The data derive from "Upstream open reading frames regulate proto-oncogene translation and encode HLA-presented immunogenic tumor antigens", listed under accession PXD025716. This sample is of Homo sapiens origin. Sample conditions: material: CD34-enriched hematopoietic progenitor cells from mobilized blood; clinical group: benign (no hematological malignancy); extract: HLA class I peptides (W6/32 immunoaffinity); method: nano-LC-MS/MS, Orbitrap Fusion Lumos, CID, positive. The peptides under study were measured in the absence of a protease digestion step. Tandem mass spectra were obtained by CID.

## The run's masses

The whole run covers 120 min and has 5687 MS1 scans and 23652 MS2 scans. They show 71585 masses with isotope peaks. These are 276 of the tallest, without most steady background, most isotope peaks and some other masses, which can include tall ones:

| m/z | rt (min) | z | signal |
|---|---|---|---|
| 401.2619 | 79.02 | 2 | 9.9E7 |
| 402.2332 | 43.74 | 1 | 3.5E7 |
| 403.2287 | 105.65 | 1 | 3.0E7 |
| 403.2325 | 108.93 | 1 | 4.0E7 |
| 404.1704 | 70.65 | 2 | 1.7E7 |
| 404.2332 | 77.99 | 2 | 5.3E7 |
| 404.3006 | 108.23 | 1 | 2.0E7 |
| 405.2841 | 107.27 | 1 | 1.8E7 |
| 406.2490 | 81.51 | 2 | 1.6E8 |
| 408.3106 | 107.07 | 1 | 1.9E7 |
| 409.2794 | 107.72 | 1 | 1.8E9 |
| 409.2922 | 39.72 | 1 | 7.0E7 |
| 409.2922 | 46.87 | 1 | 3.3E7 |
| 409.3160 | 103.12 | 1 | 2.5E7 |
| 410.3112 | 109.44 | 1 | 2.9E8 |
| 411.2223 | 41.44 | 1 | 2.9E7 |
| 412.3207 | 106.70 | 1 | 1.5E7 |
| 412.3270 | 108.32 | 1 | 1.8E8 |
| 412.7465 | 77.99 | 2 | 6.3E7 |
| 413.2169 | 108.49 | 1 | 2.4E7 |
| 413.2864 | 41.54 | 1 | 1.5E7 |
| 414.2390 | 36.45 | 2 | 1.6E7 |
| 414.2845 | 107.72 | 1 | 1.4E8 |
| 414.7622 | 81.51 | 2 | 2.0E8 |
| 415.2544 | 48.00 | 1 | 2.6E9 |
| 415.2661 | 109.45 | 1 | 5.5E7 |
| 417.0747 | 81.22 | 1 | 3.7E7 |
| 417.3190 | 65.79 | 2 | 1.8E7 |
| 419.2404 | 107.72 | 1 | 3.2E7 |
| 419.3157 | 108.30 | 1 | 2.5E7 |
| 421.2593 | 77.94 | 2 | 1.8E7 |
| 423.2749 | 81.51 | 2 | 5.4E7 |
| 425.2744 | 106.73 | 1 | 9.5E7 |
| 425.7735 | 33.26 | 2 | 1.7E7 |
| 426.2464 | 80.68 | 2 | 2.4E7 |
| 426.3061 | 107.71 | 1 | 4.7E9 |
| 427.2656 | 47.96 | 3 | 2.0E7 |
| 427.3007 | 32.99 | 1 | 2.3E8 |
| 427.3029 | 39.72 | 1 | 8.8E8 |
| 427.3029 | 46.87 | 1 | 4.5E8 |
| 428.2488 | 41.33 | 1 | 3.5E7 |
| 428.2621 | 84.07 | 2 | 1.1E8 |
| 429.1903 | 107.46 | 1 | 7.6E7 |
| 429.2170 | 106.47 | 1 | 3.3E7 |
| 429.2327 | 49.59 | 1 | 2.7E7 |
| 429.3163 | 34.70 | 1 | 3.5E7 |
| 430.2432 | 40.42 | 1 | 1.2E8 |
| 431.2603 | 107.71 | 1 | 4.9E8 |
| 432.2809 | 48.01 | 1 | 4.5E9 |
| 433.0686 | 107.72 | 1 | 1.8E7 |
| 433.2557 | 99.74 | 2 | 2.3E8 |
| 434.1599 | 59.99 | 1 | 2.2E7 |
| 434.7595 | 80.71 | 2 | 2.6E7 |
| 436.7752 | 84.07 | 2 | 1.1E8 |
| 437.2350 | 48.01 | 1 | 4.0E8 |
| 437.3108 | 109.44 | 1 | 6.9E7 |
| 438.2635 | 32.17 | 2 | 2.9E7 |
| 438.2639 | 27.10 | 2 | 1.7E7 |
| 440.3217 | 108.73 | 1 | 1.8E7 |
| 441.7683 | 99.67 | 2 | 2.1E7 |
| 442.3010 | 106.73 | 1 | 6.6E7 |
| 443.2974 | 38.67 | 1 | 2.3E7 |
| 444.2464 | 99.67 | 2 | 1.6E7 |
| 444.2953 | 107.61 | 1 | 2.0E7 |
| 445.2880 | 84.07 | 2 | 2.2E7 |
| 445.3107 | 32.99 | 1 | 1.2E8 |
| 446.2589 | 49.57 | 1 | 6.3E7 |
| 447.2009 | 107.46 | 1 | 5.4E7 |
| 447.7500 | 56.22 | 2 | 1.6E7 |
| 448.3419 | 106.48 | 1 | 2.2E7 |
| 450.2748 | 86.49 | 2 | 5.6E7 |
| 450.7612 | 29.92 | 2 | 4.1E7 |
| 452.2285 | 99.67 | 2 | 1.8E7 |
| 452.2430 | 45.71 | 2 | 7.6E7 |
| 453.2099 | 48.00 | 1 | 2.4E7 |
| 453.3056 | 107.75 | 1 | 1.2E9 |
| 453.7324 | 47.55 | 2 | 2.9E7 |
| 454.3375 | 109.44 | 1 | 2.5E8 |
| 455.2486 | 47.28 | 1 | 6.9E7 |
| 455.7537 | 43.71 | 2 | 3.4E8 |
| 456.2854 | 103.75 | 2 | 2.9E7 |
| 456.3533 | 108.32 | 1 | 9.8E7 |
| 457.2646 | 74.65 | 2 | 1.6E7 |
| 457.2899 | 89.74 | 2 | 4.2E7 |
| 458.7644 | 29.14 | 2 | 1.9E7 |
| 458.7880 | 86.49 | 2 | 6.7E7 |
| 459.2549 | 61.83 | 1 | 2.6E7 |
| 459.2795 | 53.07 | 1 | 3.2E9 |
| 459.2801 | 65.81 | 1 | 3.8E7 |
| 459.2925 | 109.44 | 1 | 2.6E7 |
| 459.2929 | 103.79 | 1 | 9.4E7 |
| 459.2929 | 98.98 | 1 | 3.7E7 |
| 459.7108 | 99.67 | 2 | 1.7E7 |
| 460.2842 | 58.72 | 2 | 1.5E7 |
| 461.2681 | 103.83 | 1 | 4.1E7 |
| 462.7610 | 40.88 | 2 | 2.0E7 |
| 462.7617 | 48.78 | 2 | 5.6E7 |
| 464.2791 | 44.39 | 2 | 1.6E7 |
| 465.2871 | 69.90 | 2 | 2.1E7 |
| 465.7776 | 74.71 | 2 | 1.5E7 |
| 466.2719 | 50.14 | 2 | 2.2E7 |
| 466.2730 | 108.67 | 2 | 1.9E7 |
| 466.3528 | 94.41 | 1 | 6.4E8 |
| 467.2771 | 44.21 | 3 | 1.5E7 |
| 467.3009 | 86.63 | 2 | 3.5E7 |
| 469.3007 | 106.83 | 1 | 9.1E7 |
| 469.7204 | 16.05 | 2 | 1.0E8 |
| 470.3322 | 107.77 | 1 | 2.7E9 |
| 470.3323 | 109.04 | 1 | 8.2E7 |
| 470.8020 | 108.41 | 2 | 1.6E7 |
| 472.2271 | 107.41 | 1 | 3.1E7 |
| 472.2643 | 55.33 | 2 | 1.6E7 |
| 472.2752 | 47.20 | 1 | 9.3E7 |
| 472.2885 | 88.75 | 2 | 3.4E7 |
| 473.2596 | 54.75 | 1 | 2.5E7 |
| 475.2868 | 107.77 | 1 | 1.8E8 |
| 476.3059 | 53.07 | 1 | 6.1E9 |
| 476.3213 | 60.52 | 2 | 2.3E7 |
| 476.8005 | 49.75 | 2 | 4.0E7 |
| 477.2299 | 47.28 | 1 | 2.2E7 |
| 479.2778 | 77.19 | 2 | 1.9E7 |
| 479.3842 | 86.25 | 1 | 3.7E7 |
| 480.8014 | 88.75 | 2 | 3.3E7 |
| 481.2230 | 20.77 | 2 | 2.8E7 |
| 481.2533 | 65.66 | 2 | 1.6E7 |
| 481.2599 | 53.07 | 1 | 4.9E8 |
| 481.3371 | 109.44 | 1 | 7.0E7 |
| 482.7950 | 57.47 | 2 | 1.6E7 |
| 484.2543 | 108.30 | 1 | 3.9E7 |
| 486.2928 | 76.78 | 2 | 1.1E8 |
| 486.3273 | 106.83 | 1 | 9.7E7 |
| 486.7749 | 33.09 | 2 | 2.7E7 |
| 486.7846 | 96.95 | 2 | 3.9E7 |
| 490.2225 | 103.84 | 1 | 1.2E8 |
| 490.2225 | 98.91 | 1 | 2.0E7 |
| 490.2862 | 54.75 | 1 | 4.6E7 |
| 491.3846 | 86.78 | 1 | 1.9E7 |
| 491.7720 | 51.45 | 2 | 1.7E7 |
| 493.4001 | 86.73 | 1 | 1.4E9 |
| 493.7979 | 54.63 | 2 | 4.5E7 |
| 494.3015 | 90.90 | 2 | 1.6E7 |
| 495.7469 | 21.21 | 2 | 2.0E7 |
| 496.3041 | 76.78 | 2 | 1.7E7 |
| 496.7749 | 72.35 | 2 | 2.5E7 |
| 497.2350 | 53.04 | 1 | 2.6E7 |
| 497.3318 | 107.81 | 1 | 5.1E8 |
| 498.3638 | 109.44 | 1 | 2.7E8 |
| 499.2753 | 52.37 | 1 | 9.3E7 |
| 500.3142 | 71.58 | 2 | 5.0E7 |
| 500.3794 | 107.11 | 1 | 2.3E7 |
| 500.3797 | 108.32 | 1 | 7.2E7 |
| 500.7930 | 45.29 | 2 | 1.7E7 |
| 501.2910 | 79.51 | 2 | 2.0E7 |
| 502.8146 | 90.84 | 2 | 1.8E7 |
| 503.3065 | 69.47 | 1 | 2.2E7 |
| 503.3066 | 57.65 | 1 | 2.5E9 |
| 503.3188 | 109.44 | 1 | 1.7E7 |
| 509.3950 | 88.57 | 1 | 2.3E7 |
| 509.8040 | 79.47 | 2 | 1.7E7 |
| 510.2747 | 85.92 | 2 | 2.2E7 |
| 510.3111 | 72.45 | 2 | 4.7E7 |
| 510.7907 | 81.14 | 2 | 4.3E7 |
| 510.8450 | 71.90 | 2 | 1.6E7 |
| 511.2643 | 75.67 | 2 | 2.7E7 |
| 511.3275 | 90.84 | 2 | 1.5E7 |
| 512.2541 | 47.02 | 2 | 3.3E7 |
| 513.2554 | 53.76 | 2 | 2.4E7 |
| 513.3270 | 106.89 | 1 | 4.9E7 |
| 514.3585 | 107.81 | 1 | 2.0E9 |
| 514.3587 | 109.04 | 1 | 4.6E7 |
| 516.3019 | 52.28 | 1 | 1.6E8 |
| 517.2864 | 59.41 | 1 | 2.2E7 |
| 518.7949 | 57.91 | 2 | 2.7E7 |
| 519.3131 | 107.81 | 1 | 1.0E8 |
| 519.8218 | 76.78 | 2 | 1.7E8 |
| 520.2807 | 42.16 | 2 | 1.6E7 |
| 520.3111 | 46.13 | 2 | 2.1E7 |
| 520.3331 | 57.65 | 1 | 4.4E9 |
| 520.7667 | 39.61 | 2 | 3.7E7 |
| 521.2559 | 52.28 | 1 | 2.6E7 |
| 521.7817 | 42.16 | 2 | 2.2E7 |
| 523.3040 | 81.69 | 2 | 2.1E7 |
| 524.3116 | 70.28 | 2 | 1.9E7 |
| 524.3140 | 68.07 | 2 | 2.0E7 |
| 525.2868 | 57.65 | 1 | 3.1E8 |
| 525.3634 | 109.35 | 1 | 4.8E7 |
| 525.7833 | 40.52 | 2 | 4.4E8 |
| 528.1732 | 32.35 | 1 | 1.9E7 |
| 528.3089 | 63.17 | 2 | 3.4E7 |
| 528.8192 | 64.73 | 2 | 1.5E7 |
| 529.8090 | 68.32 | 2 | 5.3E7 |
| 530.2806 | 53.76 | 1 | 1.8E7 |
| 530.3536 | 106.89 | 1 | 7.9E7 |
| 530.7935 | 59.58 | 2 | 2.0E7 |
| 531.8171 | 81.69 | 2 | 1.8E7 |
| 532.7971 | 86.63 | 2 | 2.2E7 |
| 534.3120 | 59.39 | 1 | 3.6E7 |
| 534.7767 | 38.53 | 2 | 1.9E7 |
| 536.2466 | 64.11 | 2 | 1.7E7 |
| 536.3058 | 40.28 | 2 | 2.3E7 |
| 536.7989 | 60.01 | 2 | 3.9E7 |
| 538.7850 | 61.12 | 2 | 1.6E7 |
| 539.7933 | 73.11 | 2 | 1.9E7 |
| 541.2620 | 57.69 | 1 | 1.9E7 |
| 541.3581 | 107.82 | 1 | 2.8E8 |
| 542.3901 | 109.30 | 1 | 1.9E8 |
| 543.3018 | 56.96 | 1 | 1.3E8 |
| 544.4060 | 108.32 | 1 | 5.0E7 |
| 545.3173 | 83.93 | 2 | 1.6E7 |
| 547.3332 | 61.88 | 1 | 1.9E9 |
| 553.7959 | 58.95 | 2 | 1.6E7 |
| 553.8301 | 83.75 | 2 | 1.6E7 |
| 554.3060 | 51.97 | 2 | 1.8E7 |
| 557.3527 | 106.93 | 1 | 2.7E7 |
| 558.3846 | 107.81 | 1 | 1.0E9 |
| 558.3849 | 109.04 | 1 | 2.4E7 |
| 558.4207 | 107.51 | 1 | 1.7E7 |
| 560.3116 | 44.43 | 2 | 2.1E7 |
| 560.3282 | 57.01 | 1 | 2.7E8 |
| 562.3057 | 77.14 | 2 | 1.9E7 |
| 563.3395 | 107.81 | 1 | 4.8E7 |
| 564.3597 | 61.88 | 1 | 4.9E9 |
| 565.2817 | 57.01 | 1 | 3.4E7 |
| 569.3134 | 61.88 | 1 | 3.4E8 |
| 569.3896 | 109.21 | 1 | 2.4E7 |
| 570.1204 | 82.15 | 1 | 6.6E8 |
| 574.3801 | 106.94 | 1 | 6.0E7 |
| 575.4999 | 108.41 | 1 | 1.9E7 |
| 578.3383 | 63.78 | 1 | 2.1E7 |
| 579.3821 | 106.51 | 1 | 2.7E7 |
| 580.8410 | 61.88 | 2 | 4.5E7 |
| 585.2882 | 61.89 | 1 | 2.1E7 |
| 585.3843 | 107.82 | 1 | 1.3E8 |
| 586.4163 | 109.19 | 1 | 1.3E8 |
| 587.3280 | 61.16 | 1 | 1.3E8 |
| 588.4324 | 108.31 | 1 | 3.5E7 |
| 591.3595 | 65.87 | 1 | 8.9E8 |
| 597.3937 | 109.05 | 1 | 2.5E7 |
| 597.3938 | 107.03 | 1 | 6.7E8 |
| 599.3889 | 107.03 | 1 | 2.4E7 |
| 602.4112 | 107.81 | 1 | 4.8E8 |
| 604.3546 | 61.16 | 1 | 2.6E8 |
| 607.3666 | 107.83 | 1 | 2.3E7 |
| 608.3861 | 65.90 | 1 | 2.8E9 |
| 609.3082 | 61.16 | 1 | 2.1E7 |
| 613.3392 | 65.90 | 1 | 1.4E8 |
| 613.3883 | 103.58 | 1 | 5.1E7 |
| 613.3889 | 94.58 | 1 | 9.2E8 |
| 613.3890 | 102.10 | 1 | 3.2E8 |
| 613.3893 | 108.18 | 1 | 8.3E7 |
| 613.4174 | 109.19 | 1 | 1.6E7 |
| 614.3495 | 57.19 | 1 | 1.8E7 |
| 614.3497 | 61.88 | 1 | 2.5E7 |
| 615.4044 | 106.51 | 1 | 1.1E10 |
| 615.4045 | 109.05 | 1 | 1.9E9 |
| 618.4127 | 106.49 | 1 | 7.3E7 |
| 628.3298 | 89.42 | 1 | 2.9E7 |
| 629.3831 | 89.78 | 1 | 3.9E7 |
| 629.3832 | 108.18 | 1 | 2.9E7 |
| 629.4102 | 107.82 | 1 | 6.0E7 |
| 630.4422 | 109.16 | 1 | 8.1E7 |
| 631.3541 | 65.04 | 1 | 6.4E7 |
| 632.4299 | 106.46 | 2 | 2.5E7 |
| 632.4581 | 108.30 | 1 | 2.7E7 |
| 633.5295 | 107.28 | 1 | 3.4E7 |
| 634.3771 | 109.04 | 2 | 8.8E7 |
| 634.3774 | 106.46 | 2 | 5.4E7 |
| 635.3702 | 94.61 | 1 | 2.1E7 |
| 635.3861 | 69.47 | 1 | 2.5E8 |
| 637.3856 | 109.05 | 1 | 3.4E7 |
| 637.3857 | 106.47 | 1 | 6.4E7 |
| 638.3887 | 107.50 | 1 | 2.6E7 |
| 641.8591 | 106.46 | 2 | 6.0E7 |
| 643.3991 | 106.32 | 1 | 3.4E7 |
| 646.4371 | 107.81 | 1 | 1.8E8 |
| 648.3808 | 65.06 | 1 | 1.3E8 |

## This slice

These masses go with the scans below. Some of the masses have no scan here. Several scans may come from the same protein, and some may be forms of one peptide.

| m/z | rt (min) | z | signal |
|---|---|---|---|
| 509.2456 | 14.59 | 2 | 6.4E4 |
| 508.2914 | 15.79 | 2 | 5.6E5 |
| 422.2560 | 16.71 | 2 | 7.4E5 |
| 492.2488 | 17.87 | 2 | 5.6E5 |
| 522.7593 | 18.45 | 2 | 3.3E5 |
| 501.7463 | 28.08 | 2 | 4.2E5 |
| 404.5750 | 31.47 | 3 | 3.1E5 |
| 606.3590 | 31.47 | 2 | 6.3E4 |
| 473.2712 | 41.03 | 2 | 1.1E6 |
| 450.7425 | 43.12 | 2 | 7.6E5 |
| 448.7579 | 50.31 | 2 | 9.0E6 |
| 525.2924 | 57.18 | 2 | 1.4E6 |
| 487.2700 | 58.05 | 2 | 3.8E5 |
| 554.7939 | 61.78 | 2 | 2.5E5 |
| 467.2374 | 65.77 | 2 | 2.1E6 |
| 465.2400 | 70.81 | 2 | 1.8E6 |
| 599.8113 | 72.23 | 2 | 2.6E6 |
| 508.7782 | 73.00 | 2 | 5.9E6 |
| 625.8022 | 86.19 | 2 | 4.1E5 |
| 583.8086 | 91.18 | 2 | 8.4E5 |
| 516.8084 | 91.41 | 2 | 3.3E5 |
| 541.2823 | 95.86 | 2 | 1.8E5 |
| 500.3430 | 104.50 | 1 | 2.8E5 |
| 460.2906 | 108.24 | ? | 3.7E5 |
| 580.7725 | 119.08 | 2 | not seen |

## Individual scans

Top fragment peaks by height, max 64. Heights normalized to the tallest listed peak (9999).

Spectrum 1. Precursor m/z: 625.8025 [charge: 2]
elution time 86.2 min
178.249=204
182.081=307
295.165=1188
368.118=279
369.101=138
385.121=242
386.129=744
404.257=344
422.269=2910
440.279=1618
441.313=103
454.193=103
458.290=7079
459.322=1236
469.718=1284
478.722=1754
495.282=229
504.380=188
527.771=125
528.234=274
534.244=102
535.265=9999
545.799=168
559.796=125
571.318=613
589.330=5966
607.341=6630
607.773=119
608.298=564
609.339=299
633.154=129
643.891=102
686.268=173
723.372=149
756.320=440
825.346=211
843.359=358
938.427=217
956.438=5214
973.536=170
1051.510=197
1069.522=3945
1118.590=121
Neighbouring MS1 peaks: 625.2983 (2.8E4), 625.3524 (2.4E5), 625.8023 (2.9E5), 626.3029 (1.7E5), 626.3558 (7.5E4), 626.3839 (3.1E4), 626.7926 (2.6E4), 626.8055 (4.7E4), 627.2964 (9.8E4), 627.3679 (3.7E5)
What each peak is: 182.08 y1 +Y | 295.17 y2 +L | 495.28 y4 +SL | 723.37 y6 +PM | 528.23 b5 | 756.32 b7 +PM | 843.36 b8 +S | 956.44 b9 +L | 1069.52 b10 +L | 825.35 b8-H2O | 938.43 b9-H2O | 1051.51 b10-H2O
Assignment: TPVDDPMSLLY - firm, 99%
From: DNA-binding protein inhibitor ID-2 (ID2, Q02363)

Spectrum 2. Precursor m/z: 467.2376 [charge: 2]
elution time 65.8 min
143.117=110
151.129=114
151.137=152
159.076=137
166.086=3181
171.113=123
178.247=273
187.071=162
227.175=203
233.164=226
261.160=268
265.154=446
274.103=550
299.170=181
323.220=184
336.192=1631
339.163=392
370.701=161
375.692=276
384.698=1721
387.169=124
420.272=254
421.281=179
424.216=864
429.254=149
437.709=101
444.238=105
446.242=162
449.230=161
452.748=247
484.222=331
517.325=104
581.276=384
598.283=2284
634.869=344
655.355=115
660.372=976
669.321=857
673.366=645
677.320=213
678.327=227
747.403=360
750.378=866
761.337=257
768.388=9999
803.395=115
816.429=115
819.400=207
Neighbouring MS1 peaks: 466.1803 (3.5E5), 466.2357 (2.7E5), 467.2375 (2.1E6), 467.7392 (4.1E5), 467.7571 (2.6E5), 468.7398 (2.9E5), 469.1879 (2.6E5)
What each peak is: 166.09 y1 +F | 265.15 y2 +V | 336.19 y3 +A | 660.37 y6 +PVQ | 747.40 y7 +S | 187.07 b2 +DA | 274.10 b3 +S | 598.28 b6 +PVQ | 669.32 b7 +A | 768.39 b8 +V | 446.24 y4-H2O | 750.38 b8-H2O | 159.08 a2 | 143.12 AV-CO internal | 171.11 AV internal | 299.17 VQA internal
Assignment: DASPVQAVF - firm, 99%
From: WD repeat-containing protein 54 (WDR54, Q9H977)

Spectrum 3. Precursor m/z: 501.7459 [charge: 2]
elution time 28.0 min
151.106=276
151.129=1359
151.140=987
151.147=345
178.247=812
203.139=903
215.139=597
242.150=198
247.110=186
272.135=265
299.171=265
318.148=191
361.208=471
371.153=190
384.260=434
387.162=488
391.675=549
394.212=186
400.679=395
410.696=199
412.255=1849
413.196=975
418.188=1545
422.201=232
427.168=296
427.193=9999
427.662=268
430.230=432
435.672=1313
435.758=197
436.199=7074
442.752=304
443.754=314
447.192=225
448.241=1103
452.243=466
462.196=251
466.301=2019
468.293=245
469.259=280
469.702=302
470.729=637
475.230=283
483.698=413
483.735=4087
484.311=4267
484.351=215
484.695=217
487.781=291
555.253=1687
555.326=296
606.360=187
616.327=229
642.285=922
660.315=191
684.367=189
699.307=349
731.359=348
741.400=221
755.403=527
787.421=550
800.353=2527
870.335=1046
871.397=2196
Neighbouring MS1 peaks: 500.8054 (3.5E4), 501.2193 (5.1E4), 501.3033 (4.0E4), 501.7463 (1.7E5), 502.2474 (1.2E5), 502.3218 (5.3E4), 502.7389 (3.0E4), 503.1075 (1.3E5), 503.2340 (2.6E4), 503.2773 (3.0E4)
What each peak is: 203.14 y2 +AL | 361.21 y4 +GT | 448.24 y5 +S | 616.33 y7 +PA | 731.36 y8 +D | 272.14 b2 +DR | 387.16 b3 +D | 555.25 b5 +PA | 642.29 b6 +S | 699.31 b7 +G | 800.35 b8 +T | 400.68 b8++ | 871.40 b9 +A | 436.20 b9++ | 430.23 y5-H2O | 391.68 b8-H2O++ | 427.19 b9-H2O++ | 371.15 DPAS internal
Assignment: DRDPASGTAL - firm, 99%
From: Cytoplasmic dynein 1 heavy chain 1 (DYNC1H1, Q14204)

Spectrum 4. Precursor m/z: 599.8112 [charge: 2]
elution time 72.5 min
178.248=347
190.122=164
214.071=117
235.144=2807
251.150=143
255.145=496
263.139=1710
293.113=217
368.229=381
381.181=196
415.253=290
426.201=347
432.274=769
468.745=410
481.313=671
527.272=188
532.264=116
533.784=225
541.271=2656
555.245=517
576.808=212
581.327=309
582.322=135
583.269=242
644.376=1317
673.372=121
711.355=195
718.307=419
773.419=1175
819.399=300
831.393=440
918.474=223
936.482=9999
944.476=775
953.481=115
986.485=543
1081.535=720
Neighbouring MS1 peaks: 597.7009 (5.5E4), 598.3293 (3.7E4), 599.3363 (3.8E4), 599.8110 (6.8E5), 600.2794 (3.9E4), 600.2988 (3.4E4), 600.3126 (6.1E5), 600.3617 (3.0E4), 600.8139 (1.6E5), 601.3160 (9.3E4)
What each peak is: 255.15 y2 +HV | 368.23 y3 +L | 481.31 y4 +L | 644.38 y5 +Y | 773.42 y6 +E | 936.48 y7 +Y | 468.75 y7++ | 263.14 b2 +YV | 426.20 b3 +Y | 555.25 b4 +E | 718.31 b5 +Y | 831.39 b6 +L | 944.48 b7 +L | 1081.54 b8 +H | 541.27 b8++ | 918.47 y7-H2O | 532.26 b8-H2O++ | 235.14 a2 | 251.15 LH internal | 293.11 YE internal
Assignment: YVYEYLLHV - firm, 99%
From: Single-stranded DNA-binding protein 2 (SSBP2, P81877) (or a close relative)

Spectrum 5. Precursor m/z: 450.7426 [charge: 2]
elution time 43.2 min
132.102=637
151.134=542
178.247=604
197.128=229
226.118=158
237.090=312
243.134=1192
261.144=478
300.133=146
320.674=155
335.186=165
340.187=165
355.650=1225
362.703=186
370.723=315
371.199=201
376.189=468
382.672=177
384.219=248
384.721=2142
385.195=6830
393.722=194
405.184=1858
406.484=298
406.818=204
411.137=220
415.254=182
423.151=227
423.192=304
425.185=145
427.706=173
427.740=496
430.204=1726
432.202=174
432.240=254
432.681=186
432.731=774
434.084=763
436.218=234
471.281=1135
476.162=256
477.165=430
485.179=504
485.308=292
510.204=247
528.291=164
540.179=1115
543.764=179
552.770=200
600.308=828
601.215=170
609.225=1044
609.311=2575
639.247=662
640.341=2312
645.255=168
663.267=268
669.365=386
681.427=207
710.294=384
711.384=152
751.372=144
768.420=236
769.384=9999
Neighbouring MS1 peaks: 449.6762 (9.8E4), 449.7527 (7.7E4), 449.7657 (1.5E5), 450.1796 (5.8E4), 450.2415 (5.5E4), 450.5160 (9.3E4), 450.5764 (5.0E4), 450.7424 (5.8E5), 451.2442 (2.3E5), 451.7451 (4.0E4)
What each peak is: 132.10 y1 +I | 261.14 y2 +E | 471.28 y4 +PL | 430.20 b4 | 640.34 b6 +PL | 320.67 b6++ | 769.38 b7 +E | 385.20 b7++ | 243.13 y2-H2O | 768.42 y7-NH3 | 751.37 b7-H2O | 376.19 b7-H2O++ | 340.19 PLE internal
Assignment: DRSAPLEI - good, 85%
From: Parafibromin (CDC73, Q6P1J9)

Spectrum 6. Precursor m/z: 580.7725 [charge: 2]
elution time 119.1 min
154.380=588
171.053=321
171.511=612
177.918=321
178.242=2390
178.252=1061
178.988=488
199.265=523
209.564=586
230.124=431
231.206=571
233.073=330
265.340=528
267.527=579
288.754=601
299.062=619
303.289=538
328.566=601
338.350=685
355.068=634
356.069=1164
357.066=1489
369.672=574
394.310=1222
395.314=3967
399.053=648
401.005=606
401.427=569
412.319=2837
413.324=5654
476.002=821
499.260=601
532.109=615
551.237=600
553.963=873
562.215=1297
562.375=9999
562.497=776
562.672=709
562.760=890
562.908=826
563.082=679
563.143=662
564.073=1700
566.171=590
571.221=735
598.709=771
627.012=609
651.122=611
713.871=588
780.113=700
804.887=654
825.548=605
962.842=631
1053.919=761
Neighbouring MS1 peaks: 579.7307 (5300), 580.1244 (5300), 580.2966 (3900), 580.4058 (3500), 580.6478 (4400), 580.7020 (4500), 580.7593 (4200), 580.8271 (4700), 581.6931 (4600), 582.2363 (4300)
What each peak is: none
Assignment: unknown

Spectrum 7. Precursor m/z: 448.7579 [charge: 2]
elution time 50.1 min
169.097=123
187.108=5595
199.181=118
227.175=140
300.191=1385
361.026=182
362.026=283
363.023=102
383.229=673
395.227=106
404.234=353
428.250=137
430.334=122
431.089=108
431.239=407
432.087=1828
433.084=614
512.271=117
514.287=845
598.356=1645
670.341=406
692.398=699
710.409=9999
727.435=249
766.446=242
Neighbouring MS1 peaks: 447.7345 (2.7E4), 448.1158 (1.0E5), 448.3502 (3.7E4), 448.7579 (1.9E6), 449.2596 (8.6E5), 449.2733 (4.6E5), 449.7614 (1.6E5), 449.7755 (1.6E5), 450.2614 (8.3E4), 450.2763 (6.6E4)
What each peak is: 187.11 y2 +PA | 383.23 y4 +PV | 512.27 y5 +E | 670.34 y7 +SA | 227.18 b2 +LL | 514.29 b5 +SAE | 710.41 b7 +PV | 169.10 y2-H2O | 692.40 b7-H2O | 199.18 a2
Assignment: LLSAEPVPA - firm, 99%
From: B-cell antigen receptor complex-associated protein beta chain (CD79B, P40259)
Probably mixed in: GLKEGIPAL (2+, m/z 449.27): 300.19 y3 | 428.25 b4 | 598.36 b6 | 727.44 y7 | 766.45 b8

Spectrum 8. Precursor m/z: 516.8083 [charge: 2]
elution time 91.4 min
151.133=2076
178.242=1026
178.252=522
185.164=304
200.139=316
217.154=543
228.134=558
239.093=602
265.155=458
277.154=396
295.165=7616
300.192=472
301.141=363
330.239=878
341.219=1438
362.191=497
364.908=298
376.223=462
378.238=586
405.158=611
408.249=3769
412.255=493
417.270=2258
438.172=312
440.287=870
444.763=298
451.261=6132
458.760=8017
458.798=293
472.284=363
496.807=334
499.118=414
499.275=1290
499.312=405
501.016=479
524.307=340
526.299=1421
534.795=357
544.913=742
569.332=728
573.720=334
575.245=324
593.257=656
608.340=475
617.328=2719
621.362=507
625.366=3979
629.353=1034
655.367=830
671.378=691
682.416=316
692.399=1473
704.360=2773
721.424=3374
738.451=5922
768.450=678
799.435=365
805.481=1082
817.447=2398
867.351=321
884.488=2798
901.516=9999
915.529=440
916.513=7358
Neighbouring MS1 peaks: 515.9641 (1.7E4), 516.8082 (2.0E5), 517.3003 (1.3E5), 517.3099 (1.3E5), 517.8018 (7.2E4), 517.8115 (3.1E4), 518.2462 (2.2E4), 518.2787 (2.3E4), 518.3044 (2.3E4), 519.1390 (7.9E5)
What each peak is: 295.17 y2 +YL | 408.25 y3 +L | 621.36 y5 +NV | 692.40 y6 +A | 805.48 y7 +I | 228.13 b2 +NL | 341.22 b3 +I | 412.26 b4 +A | 526.30 b5 +N | 625.37 b6 +V | 738.45 b7 +L | 901.52 b8 +Y | 277.15 y2-H2O | 608.34 b6-NH3 | 721.42 b7-NH3 | 884.49 b8-NH3 | 200.14 a2 | 376.22 VLY internal
Assignment: NLIANVLYL - firm, 99%
From: Lysosomal protective protein (CTSA, P10619)

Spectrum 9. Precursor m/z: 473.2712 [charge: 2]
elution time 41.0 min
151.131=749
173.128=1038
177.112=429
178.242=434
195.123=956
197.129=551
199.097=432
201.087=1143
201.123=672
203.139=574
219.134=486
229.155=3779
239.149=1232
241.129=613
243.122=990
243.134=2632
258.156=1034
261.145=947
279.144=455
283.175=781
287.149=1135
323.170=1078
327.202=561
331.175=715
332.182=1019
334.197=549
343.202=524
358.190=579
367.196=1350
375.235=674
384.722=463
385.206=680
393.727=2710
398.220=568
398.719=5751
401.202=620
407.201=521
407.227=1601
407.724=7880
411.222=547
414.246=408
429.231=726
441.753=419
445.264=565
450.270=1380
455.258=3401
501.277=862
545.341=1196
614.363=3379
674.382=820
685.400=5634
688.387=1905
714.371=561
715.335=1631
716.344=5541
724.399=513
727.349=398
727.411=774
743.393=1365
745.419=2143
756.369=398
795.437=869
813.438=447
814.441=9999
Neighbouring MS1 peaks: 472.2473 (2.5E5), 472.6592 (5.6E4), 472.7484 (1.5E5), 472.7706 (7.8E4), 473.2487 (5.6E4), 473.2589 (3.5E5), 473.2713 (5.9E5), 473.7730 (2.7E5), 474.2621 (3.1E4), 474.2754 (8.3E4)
What each peak is: 261.15 y2 +EL | 332.18 y3 +A | 445.26 y4 +I | 688.39 y7 +VGS | 258.16 b2 +TR | 414.25 b4 +VG | 501.28 b5 +S | 614.36 b6 +I | 685.40 b7 +A | 343.20 b7++ | 814.44 b8 +E | 407.72 b8++ | 243.13 y2-H2O | 241.13 b2-NH3 | 334.20 b7-H2O++ | 398.72 b8-H2O++ | 173.13 SI-CO internal | 201.09 AE internal | 201.12 SI internal | 401.20 SIAE internal
Assignment: TRVGSIAEL - firm, 99%
From: Ankyrin repeat- and BTB/POZ domain-containing protein 3 (ABTB3, A6QL63)

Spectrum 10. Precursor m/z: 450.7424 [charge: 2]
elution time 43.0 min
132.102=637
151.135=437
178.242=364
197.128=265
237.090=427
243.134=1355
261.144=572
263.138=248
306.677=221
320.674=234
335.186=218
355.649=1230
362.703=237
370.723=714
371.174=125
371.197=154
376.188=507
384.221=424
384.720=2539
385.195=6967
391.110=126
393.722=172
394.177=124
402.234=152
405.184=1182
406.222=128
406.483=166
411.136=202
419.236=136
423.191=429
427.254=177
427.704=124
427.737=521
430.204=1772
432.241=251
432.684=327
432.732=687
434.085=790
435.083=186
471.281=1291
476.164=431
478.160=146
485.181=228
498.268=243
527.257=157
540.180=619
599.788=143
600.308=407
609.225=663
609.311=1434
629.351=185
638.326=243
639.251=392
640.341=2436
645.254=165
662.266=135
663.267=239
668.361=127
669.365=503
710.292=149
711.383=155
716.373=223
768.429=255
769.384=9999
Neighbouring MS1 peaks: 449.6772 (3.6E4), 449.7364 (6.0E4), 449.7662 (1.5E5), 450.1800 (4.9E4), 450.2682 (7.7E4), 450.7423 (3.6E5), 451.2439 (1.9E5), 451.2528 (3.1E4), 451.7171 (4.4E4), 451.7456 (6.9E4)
The same precursor as scan 5 and at about the same time. Shared peaks include that scan's b4, b6, b6++, b7, b7++, y1, y2 and y4.
What each peak is: 132.10 y1 +I | 261.14 y2 +E | 471.28 y4 +PL | 629.35 y6 +SA | 430.20 b4 | 527.26 b5 +P | 640.34 b6 +L | 320.67 b6++ | 769.38 b7 +E | 385.20 b7++ | 243.13 y2-H2O | 768.43 y7-NH3 | 384.22 y7-H2O++ | 384.72 y7-NH3++ | 376.19 b7-H2O++
Assignment: DRSAPLEI - firm, 99%
From: Parafibromin (CDC73, Q6P1J9)

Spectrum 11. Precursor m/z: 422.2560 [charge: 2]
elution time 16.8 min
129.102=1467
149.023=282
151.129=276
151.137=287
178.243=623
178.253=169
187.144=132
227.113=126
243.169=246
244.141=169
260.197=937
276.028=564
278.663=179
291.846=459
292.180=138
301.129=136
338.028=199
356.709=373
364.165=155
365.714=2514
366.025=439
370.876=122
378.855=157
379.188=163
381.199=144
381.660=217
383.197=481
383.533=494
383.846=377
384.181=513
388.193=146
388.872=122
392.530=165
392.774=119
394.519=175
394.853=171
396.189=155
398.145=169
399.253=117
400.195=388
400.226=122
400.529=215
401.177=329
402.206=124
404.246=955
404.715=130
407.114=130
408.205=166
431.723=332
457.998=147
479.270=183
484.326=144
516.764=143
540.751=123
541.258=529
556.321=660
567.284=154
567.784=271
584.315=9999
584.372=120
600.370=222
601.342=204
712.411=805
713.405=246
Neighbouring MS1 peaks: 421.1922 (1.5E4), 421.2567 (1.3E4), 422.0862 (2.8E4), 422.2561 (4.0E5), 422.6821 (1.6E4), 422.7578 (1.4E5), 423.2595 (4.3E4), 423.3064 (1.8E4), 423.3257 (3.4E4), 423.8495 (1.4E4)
What each peak is: 260.20 y2 +KL | 600.37 y6 | 244.14 b2 +SR | 388.19 b4 +SG | 584.32 b6 +PV | 712.41 b7 +K | 356.71 b7++ | 243.17 y2-NH3 | 292.18 y6-NH3++ | 227.11 b2-NH3 | 567.28 b6-NH3 | 556.32 a6
Assignment: SRSGPVKL - fair, 80%
From: Transforming acidic coiled-coil-containing protein 3 (TACC3, Q9Y6A5), if the peptide is right

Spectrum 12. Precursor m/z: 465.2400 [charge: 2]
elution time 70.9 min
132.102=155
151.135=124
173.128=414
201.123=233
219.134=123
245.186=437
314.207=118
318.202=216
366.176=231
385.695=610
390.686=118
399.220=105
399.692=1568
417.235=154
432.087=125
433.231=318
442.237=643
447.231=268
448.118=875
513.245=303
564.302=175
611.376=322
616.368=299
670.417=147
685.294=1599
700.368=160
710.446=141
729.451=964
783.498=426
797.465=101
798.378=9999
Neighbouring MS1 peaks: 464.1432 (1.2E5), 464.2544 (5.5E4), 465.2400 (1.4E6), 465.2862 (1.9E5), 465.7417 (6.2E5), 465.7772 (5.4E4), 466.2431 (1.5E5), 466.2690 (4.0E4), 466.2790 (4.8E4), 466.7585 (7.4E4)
What each peak is: 132.10 y1 +L | 245.19 y2 +I | 417.24 y4 +GD | 564.30 y5 +F | 366.18 b3 +DHI | 513.25 b4 +F | 685.29 b6 +GD | 798.38 b7 +I | 399.69 b7++ | 399.22 y4-H2O | 390.69 b7-H2O++
Assignment: DHIFGDIL - firm, 99%
From: Cytosolic purine 5'-nucleotidase (NT5C2, P49902) (or a close relative)
Probably mixed in: SLLDKIIGA (2+, m/z 465.29): 201.12 b2 | 314.21 b3 | 616.37 y6 | 670.42 b6 | 729.45 y7 | 783.50 b7

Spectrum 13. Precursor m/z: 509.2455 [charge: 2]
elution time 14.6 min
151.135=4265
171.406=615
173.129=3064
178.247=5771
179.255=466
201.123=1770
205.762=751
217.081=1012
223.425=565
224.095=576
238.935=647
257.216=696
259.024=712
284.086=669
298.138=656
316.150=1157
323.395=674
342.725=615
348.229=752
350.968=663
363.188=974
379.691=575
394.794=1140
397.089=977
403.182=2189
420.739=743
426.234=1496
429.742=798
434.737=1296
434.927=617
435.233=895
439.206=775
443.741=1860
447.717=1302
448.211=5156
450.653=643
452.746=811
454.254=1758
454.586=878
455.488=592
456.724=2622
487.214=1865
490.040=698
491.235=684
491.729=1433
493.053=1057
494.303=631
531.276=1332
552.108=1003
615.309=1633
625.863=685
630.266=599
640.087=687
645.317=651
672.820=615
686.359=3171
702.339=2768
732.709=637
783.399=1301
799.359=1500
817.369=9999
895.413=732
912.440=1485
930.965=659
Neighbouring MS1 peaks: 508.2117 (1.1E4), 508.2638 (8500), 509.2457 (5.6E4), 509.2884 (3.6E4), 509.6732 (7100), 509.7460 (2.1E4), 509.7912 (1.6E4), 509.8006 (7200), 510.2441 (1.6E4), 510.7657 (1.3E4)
What each peak is: 403.18 y4 | 531.28 y5 +K | 645.32 y6 +N | 702.34 y7 +G | 817.37 y8 +D | 201.12 b2 +SL | 316.15 b3 +D | 487.21 b5 +GN | 615.31 b6 +K | 783.40 b8 +PA | 912.44 b9 +E | 456.72 b9++ | 217.08 y2-H2O | 799.36 y8-H2O | 298.14 b3-H2O | 895.41 b9-NH3 | 447.72 b9-H2O++ | 448.21 b9-NH3++ | 173.13 a2 | 426.23 KPAE internal
Assignment: SLDGNKPAES - firm, 99%
From: A-kinase anchor protein 13 (AKAP13, Q12802)

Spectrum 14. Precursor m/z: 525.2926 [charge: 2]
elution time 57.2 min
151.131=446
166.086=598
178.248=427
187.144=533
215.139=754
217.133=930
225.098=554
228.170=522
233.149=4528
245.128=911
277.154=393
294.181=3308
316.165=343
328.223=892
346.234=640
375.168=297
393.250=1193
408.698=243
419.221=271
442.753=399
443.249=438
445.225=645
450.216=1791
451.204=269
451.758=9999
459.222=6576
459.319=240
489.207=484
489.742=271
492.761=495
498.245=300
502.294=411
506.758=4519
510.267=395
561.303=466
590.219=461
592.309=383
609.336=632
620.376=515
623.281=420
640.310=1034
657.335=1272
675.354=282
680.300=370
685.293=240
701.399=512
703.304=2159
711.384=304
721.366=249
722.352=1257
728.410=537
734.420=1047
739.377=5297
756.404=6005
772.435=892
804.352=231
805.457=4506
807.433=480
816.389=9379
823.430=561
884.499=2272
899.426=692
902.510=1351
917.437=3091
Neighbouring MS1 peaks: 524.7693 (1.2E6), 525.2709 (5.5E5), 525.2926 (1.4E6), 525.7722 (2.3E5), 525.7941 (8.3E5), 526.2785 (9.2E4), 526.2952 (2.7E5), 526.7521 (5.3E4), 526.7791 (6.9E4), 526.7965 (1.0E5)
What each peak is: 166.09 y1 +F | 294.18 y2 +K | 393.25 y3 +V | 620.38 y5 +NI | 734.42 y6 +N | 805.46 y7 +A | 902.51 y8 +P | 451.76 y8++ | 245.13 b2 +FP | 316.17 b3 +A | 657.34 b6 +NNI | 756.40 b7 +V | 884.50 b8 +K | 442.75 b8++ | 277.15 y2-NH3 | 443.25 y8-NH3++ | 640.31 b6-NH3 | 739.38 b7-NH3 | 217.13 a2 | 728.41 a7 | 228.17 VK internal | 510.27 PANNI internal | 609.34 PANNIV internal
Assignment: FPANNIVKF - firm, 99%
From: Translocon-associated protein subunit alpha (SSR1, P43307)
Probably mixed in: SHSDYLLTI (2+, m/z 524.77): 225.10 b2 | 233.15 y2 | 346.23 y3 | 459.32 y4 | 590.22 b5 | 703.30 b6 | 816.39 b7 | 917.44 b8

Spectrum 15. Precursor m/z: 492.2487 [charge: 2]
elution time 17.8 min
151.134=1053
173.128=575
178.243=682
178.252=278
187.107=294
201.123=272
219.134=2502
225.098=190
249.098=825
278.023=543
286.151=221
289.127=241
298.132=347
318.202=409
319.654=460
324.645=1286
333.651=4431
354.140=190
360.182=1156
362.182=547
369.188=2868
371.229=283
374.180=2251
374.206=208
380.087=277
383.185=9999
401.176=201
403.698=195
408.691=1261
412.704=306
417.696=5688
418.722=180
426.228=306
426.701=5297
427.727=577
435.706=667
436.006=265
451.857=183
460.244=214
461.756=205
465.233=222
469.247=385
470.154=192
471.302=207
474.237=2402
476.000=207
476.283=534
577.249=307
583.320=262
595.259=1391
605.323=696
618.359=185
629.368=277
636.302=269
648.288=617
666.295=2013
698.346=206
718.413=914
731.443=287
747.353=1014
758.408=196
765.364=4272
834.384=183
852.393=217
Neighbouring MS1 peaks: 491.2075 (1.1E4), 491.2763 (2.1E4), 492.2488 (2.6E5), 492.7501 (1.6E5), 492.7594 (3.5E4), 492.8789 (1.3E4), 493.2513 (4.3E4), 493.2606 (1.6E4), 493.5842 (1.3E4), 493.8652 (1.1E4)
What each peak is: 219.13 y2 +SI | 318.20 y3 +V | 583.32 y6 +GHA | 698.35 y7 +D | 427.73 y8++ +R | 286.15 b2 +ER | 401.18 b3 +D | 595.26 b5 +GH | 298.13 b5++ | 666.30 b6 +A | 333.65 b6++ | 765.36 b7 +V | 383.19 b7++ | 852.39 b8 +S | 426.70 b8++ | 201.12 y2-H2O | 371.23 y4-H2O | 418.72 y8-H2O++ | 577.25 b5-H2O | 289.13 b5-H2O++ | 648.29 b6-H2O | 324.65 b6-H2O++ | 747.35 b7-H2O | 374.18 b7-H2O++ | 834.38 b8-H2O | 417.70 b8-H2O++ | 187.11 VS internal
Assignment: ERDGHAVSI - firm, 99%
From: Zinc finger E-box-binding homeobox 2 (ZEB2, O60315)

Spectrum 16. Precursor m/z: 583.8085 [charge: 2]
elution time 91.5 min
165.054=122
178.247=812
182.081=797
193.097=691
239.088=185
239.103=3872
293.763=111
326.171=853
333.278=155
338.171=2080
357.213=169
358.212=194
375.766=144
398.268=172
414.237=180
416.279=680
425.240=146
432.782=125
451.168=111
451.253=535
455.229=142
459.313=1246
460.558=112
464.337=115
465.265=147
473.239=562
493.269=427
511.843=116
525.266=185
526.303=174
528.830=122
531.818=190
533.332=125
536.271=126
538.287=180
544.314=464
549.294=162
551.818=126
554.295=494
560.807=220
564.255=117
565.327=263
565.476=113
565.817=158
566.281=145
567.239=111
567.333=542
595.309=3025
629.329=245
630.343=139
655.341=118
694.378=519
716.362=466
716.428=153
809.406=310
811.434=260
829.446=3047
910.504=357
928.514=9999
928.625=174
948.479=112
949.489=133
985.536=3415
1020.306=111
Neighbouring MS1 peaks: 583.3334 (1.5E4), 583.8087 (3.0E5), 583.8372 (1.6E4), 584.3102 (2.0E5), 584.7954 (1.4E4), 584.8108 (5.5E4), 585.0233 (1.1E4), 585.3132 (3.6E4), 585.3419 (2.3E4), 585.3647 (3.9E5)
What each peak is: 182.08 y1 +Y | 239.10 y2 +G | 338.17 y3 +V | 451.25 y4 +I | 538.29 y5 +S | 595.31 y6 +G | 694.38 y7 +V | 809.41 y8 +D | 358.21 b3 +FPL | 473.24 b4 +D | 629.33 b6 +VG | 716.36 b7 +S | 829.45 b8 +I | 928.51 b9 +V | 985.54 b10 +G | 455.23 b4-H2O | 554.30 b5-H2O | 811.43 b8-H2O | 910.50 b9-H2O | 326.17 PLD internal | 357.21 VGSI internal | 425.24 PLDV internal
Assignment: FPLDVGSIVGY - firm, 99%
From: Prolyl endopeptidase (PREP, P48147)

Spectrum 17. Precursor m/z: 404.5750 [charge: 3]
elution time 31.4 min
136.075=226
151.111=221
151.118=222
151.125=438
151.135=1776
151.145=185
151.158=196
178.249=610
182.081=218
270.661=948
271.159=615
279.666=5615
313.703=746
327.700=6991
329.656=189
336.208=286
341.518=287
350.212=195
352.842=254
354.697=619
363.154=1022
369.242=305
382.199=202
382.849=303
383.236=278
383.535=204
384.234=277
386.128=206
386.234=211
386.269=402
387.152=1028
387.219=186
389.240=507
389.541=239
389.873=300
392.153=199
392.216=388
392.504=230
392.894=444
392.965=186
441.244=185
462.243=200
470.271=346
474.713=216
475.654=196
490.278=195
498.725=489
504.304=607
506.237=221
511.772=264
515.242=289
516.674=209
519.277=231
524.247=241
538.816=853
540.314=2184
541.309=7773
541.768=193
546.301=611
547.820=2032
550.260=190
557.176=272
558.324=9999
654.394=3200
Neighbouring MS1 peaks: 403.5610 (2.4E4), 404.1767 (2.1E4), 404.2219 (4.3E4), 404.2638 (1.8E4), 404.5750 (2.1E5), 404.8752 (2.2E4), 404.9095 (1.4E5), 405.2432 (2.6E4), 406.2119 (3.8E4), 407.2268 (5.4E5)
What each peak is: 558.32 y5 | 279.67 y5++ | 336.21 y6++ +L | 470.27 b4 | 541.31 b5 +A | 271.16 b5++ | 654.39 b6 +L | 327.70 b6++ | 504.30 b9++ +PKQ | 547.82 b10++ +S | 540.31 y5-H2O | 270.66 y5-H2O++ | 538.82 b10-H2O++ | 441.24 PKQS internal
Assignment: RLAEALPKQSV - firm, 99%
From: Transcription factor BTF3 (BTF3, P20290)

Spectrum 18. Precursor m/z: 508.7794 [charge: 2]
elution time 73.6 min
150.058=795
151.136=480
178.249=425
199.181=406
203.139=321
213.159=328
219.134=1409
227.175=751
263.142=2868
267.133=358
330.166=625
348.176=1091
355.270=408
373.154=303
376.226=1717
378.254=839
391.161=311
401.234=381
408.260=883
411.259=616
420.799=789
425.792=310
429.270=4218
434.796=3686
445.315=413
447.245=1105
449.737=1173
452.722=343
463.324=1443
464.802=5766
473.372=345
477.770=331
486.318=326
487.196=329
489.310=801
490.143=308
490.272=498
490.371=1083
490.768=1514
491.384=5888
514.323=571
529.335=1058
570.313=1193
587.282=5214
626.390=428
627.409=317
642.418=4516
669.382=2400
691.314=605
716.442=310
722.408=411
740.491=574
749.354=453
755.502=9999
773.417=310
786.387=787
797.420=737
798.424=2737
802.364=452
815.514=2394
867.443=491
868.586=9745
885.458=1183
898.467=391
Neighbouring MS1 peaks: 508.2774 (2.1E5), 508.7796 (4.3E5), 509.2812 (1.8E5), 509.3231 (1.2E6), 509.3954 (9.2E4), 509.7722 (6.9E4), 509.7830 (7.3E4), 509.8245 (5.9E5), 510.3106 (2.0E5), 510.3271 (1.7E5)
What each peak is: 219.13 y2 +SL | 348.18 y3 +E | 447.25 y4 +V | 691.31 y6 +DE | 213.16 b2 +VL | 570.31 b5 +IDE | 669.38 b6 +V | 798.42 b7 +E | 885.46 b8 +S | 330.17 y3-H2O | 786.39 y7-H2O | 867.44 b8-H2O
Assignment: VLIDEVESL - good, 90%
From: Pachytene checkpoint protein 2 homolog (TRIP13, Q15645)
Probably mixed in: KLSSLIILM (2+, m/z 509.32): 150.06 y1 | 263.14 y2 | 376.23 y3 | 489.31 y4 | 529.34 b5 | 642.42 b6 | 755.50 b7 | 868.59 b8

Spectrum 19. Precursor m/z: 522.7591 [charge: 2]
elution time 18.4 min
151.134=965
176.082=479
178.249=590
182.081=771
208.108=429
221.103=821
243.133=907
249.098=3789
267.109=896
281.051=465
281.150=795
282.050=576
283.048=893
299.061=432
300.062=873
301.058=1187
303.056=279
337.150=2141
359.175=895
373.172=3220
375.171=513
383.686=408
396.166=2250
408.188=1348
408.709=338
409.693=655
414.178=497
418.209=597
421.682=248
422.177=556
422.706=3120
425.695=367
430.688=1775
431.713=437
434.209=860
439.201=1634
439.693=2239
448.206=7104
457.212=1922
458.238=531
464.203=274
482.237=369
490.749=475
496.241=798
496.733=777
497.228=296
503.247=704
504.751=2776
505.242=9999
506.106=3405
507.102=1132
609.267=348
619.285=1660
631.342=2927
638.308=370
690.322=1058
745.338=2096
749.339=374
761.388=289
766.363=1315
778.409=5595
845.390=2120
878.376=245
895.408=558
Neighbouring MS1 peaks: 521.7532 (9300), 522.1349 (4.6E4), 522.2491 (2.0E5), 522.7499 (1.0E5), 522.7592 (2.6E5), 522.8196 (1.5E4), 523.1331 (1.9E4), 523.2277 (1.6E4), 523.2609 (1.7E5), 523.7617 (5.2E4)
What each peak is: 503.25 y4 | 631.34 y5 +K | 778.41 y6 +F | 458.24 y7++ +H | 267.11 b2 +EH | 414.18 b3 +F | 457.21 b7++ | 243.13 y2-H2O | 761.39 y6-NH3 | 249.10 b2-H2O | 396.17 b3-H2O | 638.31 b5-H2O | 766.36 b6-H2O | 383.69 b6-H2O++ | 895.41 b7-H2O | 448.21 b7-H2O++
Assignment: EHFKNQEL - firm, 99%
From: Importin-5 (IPO5, O00410)
Probably mixed in: QPQANSHVY (2+, m/z 522.25): 182.08 y1 | 281.15 y2 | 418.21 y3 | 505.24 y4 | 619.29 y5 | 690.32 y6

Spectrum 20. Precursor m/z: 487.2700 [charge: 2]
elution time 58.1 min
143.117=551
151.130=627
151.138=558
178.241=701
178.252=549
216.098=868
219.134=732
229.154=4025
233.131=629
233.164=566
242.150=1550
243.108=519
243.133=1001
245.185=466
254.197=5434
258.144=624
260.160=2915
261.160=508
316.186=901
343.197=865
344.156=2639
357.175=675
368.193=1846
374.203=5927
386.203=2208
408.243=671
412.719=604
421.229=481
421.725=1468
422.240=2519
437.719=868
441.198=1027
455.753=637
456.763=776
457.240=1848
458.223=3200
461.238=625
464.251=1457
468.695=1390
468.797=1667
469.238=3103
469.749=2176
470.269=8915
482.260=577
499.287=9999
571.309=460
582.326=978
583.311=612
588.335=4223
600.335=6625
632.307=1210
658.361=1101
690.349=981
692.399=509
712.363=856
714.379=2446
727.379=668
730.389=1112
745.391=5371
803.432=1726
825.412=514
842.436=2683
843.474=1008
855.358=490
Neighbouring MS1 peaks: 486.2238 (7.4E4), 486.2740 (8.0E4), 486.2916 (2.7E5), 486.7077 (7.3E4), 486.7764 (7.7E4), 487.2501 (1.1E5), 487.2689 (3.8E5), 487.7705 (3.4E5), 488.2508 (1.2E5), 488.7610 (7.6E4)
What each peak is: 260.16 y2 +QL | 374.20 y3 +N | 588.34 y5 +IT | 803.43 y7 +SQ | 258.14 b3 +GLS | 386.20 b4 +Q | 499.29 b5 +I | 600.34 b6 +T | 714.38 b7 +N | 842.44 b8 +Q | 242.15 y2-H2O | 243.13 y2-NH3 | 357.18 y3-NH3 | 457.24 y4-H2O | 458.22 y4-NH3 | 571.31 y5-NH3 | 368.19 b4-H2O | 482.26 b5-NH3 | 582.33 b6-H2O | 583.31 b6-NH3 | 825.41 b8-NH3 | 143.12 a2 | 216.10 SQ internal | 243.11 NQ internal | 343.20 QIT internal | 344.16 TNQ internal
Assignment: GLSQITNQL - firm, 99%
From: Ubiquitin carboxyl-terminal hydrolase 34 (USP34, Q70CQ2)

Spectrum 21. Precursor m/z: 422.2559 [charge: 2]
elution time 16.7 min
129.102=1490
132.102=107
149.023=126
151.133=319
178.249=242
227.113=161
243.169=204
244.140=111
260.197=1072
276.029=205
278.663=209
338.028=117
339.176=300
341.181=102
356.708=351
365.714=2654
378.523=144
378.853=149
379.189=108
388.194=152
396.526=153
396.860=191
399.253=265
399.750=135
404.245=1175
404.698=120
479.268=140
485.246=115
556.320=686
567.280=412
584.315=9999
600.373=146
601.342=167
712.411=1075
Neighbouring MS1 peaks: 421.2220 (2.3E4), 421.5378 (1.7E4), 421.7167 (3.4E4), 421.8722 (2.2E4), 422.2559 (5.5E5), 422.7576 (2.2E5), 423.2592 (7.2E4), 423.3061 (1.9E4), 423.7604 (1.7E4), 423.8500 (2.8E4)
What each peak is: 132.10 y1 +L | 260.20 y2 +K | 600.37 y6 | 244.14 b2 +SR | 388.19 b4 +SG | 485.25 b5 +P | 584.32 b6 +V | 712.41 b7 +K | 356.71 b7++ | 243.17 y2-NH3 | 227.11 b2-NH3 | 556.32 a6 | 341.18 SGPV internal
Assignment: SRSGPVKL - firm, 98%
From: Transforming acidic coiled-coil-containing protein 3 (TACC3, Q9Y6A5)

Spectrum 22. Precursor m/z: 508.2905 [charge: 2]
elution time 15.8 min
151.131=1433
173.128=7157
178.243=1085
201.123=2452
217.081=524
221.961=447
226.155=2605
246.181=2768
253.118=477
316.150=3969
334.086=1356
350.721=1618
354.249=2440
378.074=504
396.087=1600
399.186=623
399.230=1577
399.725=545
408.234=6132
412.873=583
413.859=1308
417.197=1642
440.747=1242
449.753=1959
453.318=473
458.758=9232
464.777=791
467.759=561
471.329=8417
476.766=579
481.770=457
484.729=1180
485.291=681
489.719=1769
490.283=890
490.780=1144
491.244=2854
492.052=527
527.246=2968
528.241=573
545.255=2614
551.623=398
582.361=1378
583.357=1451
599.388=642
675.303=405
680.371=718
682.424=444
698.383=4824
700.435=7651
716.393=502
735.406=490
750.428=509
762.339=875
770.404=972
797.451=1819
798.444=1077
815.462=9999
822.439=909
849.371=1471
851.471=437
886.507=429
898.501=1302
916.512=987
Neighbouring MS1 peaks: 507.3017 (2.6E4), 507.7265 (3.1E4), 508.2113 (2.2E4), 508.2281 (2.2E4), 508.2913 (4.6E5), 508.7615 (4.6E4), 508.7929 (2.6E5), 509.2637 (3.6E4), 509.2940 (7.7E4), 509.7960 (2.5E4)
What each peak is: 246.18 y2 +KV | 471.33 y4 +PK | 599.39 y5 +Q | 700.44 y6 +T | 350.72 y6++ | 815.46 y7 +D | 408.23 y7++ | 464.78 y8++ +L | 201.12 b2 +SL | 316.15 b3 +D | 417.20 b4 +T | 545.26 b5 +Q | 770.40 b7 +PK | 898.50 b8 +K | 449.75 b8++ | 453.32 y4-H2O | 582.36 y5-NH3 | 682.42 y6-H2O | 797.45 y7-H2O | 399.23 y7-H2O++ | 399.73 y7-NH3++ | 399.19 b4-H2O | 527.25 b5-H2O | 440.75 b8-H2O++ | 173.13 a2 | 217.08 DT internal | 226.16 PK internal | 354.25 PKK internal
Assignment: SLDTQPKKV - firm, 99%
From: Transcription factor E2-alpha (TCF3, P15923)
Probably mixed in: GHSKLQVTM[Oxidation] (2+, m/z 508.76): 735.41 y6 | 750.43 b7 | 822.44 y7 | 851.47 b8

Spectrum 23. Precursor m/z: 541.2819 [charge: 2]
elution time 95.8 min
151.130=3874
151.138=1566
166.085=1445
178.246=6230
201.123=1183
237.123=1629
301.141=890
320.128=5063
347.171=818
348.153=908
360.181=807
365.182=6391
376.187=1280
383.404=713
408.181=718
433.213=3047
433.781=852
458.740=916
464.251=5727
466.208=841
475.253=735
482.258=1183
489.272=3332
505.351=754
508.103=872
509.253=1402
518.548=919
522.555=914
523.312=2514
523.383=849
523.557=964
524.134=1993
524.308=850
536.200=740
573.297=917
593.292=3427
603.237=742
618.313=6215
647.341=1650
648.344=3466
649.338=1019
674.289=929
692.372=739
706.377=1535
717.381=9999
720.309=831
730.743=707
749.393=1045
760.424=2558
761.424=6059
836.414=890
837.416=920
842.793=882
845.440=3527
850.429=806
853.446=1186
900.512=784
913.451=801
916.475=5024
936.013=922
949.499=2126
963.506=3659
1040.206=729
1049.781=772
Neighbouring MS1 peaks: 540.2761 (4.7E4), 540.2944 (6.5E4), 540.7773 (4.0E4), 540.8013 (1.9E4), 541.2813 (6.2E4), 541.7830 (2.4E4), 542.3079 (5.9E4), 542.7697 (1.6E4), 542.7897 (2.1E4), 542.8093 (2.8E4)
What each peak is: 166.09 y1 +F | 237.12 y2 +A | 365.18 y3 +Q | 464.25 y4 +V | 593.29 y5 +E | 706.38 y6 +I | 853.45 y7 +F | 376.19 b3 +DLF | 489.27 b4 +I | 618.31 b5 +E | 717.38 b6 +V | 845.44 b7 +Q | 916.48 b8 +A | 347.17 y3-H2O | 348.15 y3-NH3 | 836.41 y7-NH3 | 949.50 y8-NH3 | 201.12 a2 | 837.42 y7-NH3 isotope
Assignment: DLFIEVQAF - firm, 99%
From: CCR4-NOT transcription complex subunit 11 (CNOT11, Q9UKZ1)

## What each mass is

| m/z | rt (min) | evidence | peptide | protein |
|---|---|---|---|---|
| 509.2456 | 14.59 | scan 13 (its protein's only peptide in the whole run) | SLDGNKPAES | AKAP13 (rests on one peptide) |
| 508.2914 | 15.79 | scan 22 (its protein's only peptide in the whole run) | SLDTQPKKV | TCF3 (rests on one peptide) |
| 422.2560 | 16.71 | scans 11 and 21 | SRSGPVKL | TACC3 |
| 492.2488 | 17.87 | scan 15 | ERDGHAVSI | ZEB2 |
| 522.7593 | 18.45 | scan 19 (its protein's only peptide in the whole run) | EHFKNQEL | IPO5 (rests on one peptide) |
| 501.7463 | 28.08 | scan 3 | DRDPASGTAL | DYNC1H1 |
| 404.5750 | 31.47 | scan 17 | RLAEALPKQSV | BTF3 |
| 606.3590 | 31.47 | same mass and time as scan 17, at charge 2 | RLAEALPKQSV | BTF3 |
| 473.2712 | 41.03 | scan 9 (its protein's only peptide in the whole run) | TRVGSIAEL | ABTB3 (rests on one peptide) |
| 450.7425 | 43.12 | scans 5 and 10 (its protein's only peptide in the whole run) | DRSAPLEI | CDC73 (rests on one peptide) |
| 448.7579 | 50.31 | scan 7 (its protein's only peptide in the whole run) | LLSAEPVPA | CD79B (rests on one peptide) |
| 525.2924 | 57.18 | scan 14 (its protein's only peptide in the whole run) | FPANNIVKF | SSR1 (rests on one peptide) |
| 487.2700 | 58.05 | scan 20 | GLSQITNQL | USP34 |
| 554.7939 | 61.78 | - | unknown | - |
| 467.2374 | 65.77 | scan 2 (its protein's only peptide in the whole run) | DASPVQAVF | WDR54 (rests on one peptide) |
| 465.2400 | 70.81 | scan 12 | DHIFGDIL | NT5C2 (or a close relative) |
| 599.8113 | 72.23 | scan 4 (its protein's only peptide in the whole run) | YVYEYLLHV | SSBP2 (or a close relative) (rests on one peptide) |
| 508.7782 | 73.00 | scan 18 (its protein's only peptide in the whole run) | VLIDEVESL | TRIP13 (rests on one peptide) |
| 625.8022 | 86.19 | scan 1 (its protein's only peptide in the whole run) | TPVDDPMSLLY | ID2 (rests on one peptide) |
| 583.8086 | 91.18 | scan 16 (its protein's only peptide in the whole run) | FPLDVGSIVGY | PREP (rests on one peptide) |
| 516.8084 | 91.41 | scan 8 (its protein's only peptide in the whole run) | NLIANVLYL | CTSA (rests on one peptide) |
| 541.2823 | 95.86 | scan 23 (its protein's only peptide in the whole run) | DLFIEVQAF | CNOT11 (rests on one peptide) |
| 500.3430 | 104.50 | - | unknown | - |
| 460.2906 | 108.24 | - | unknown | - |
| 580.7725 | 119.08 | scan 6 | unknown | - |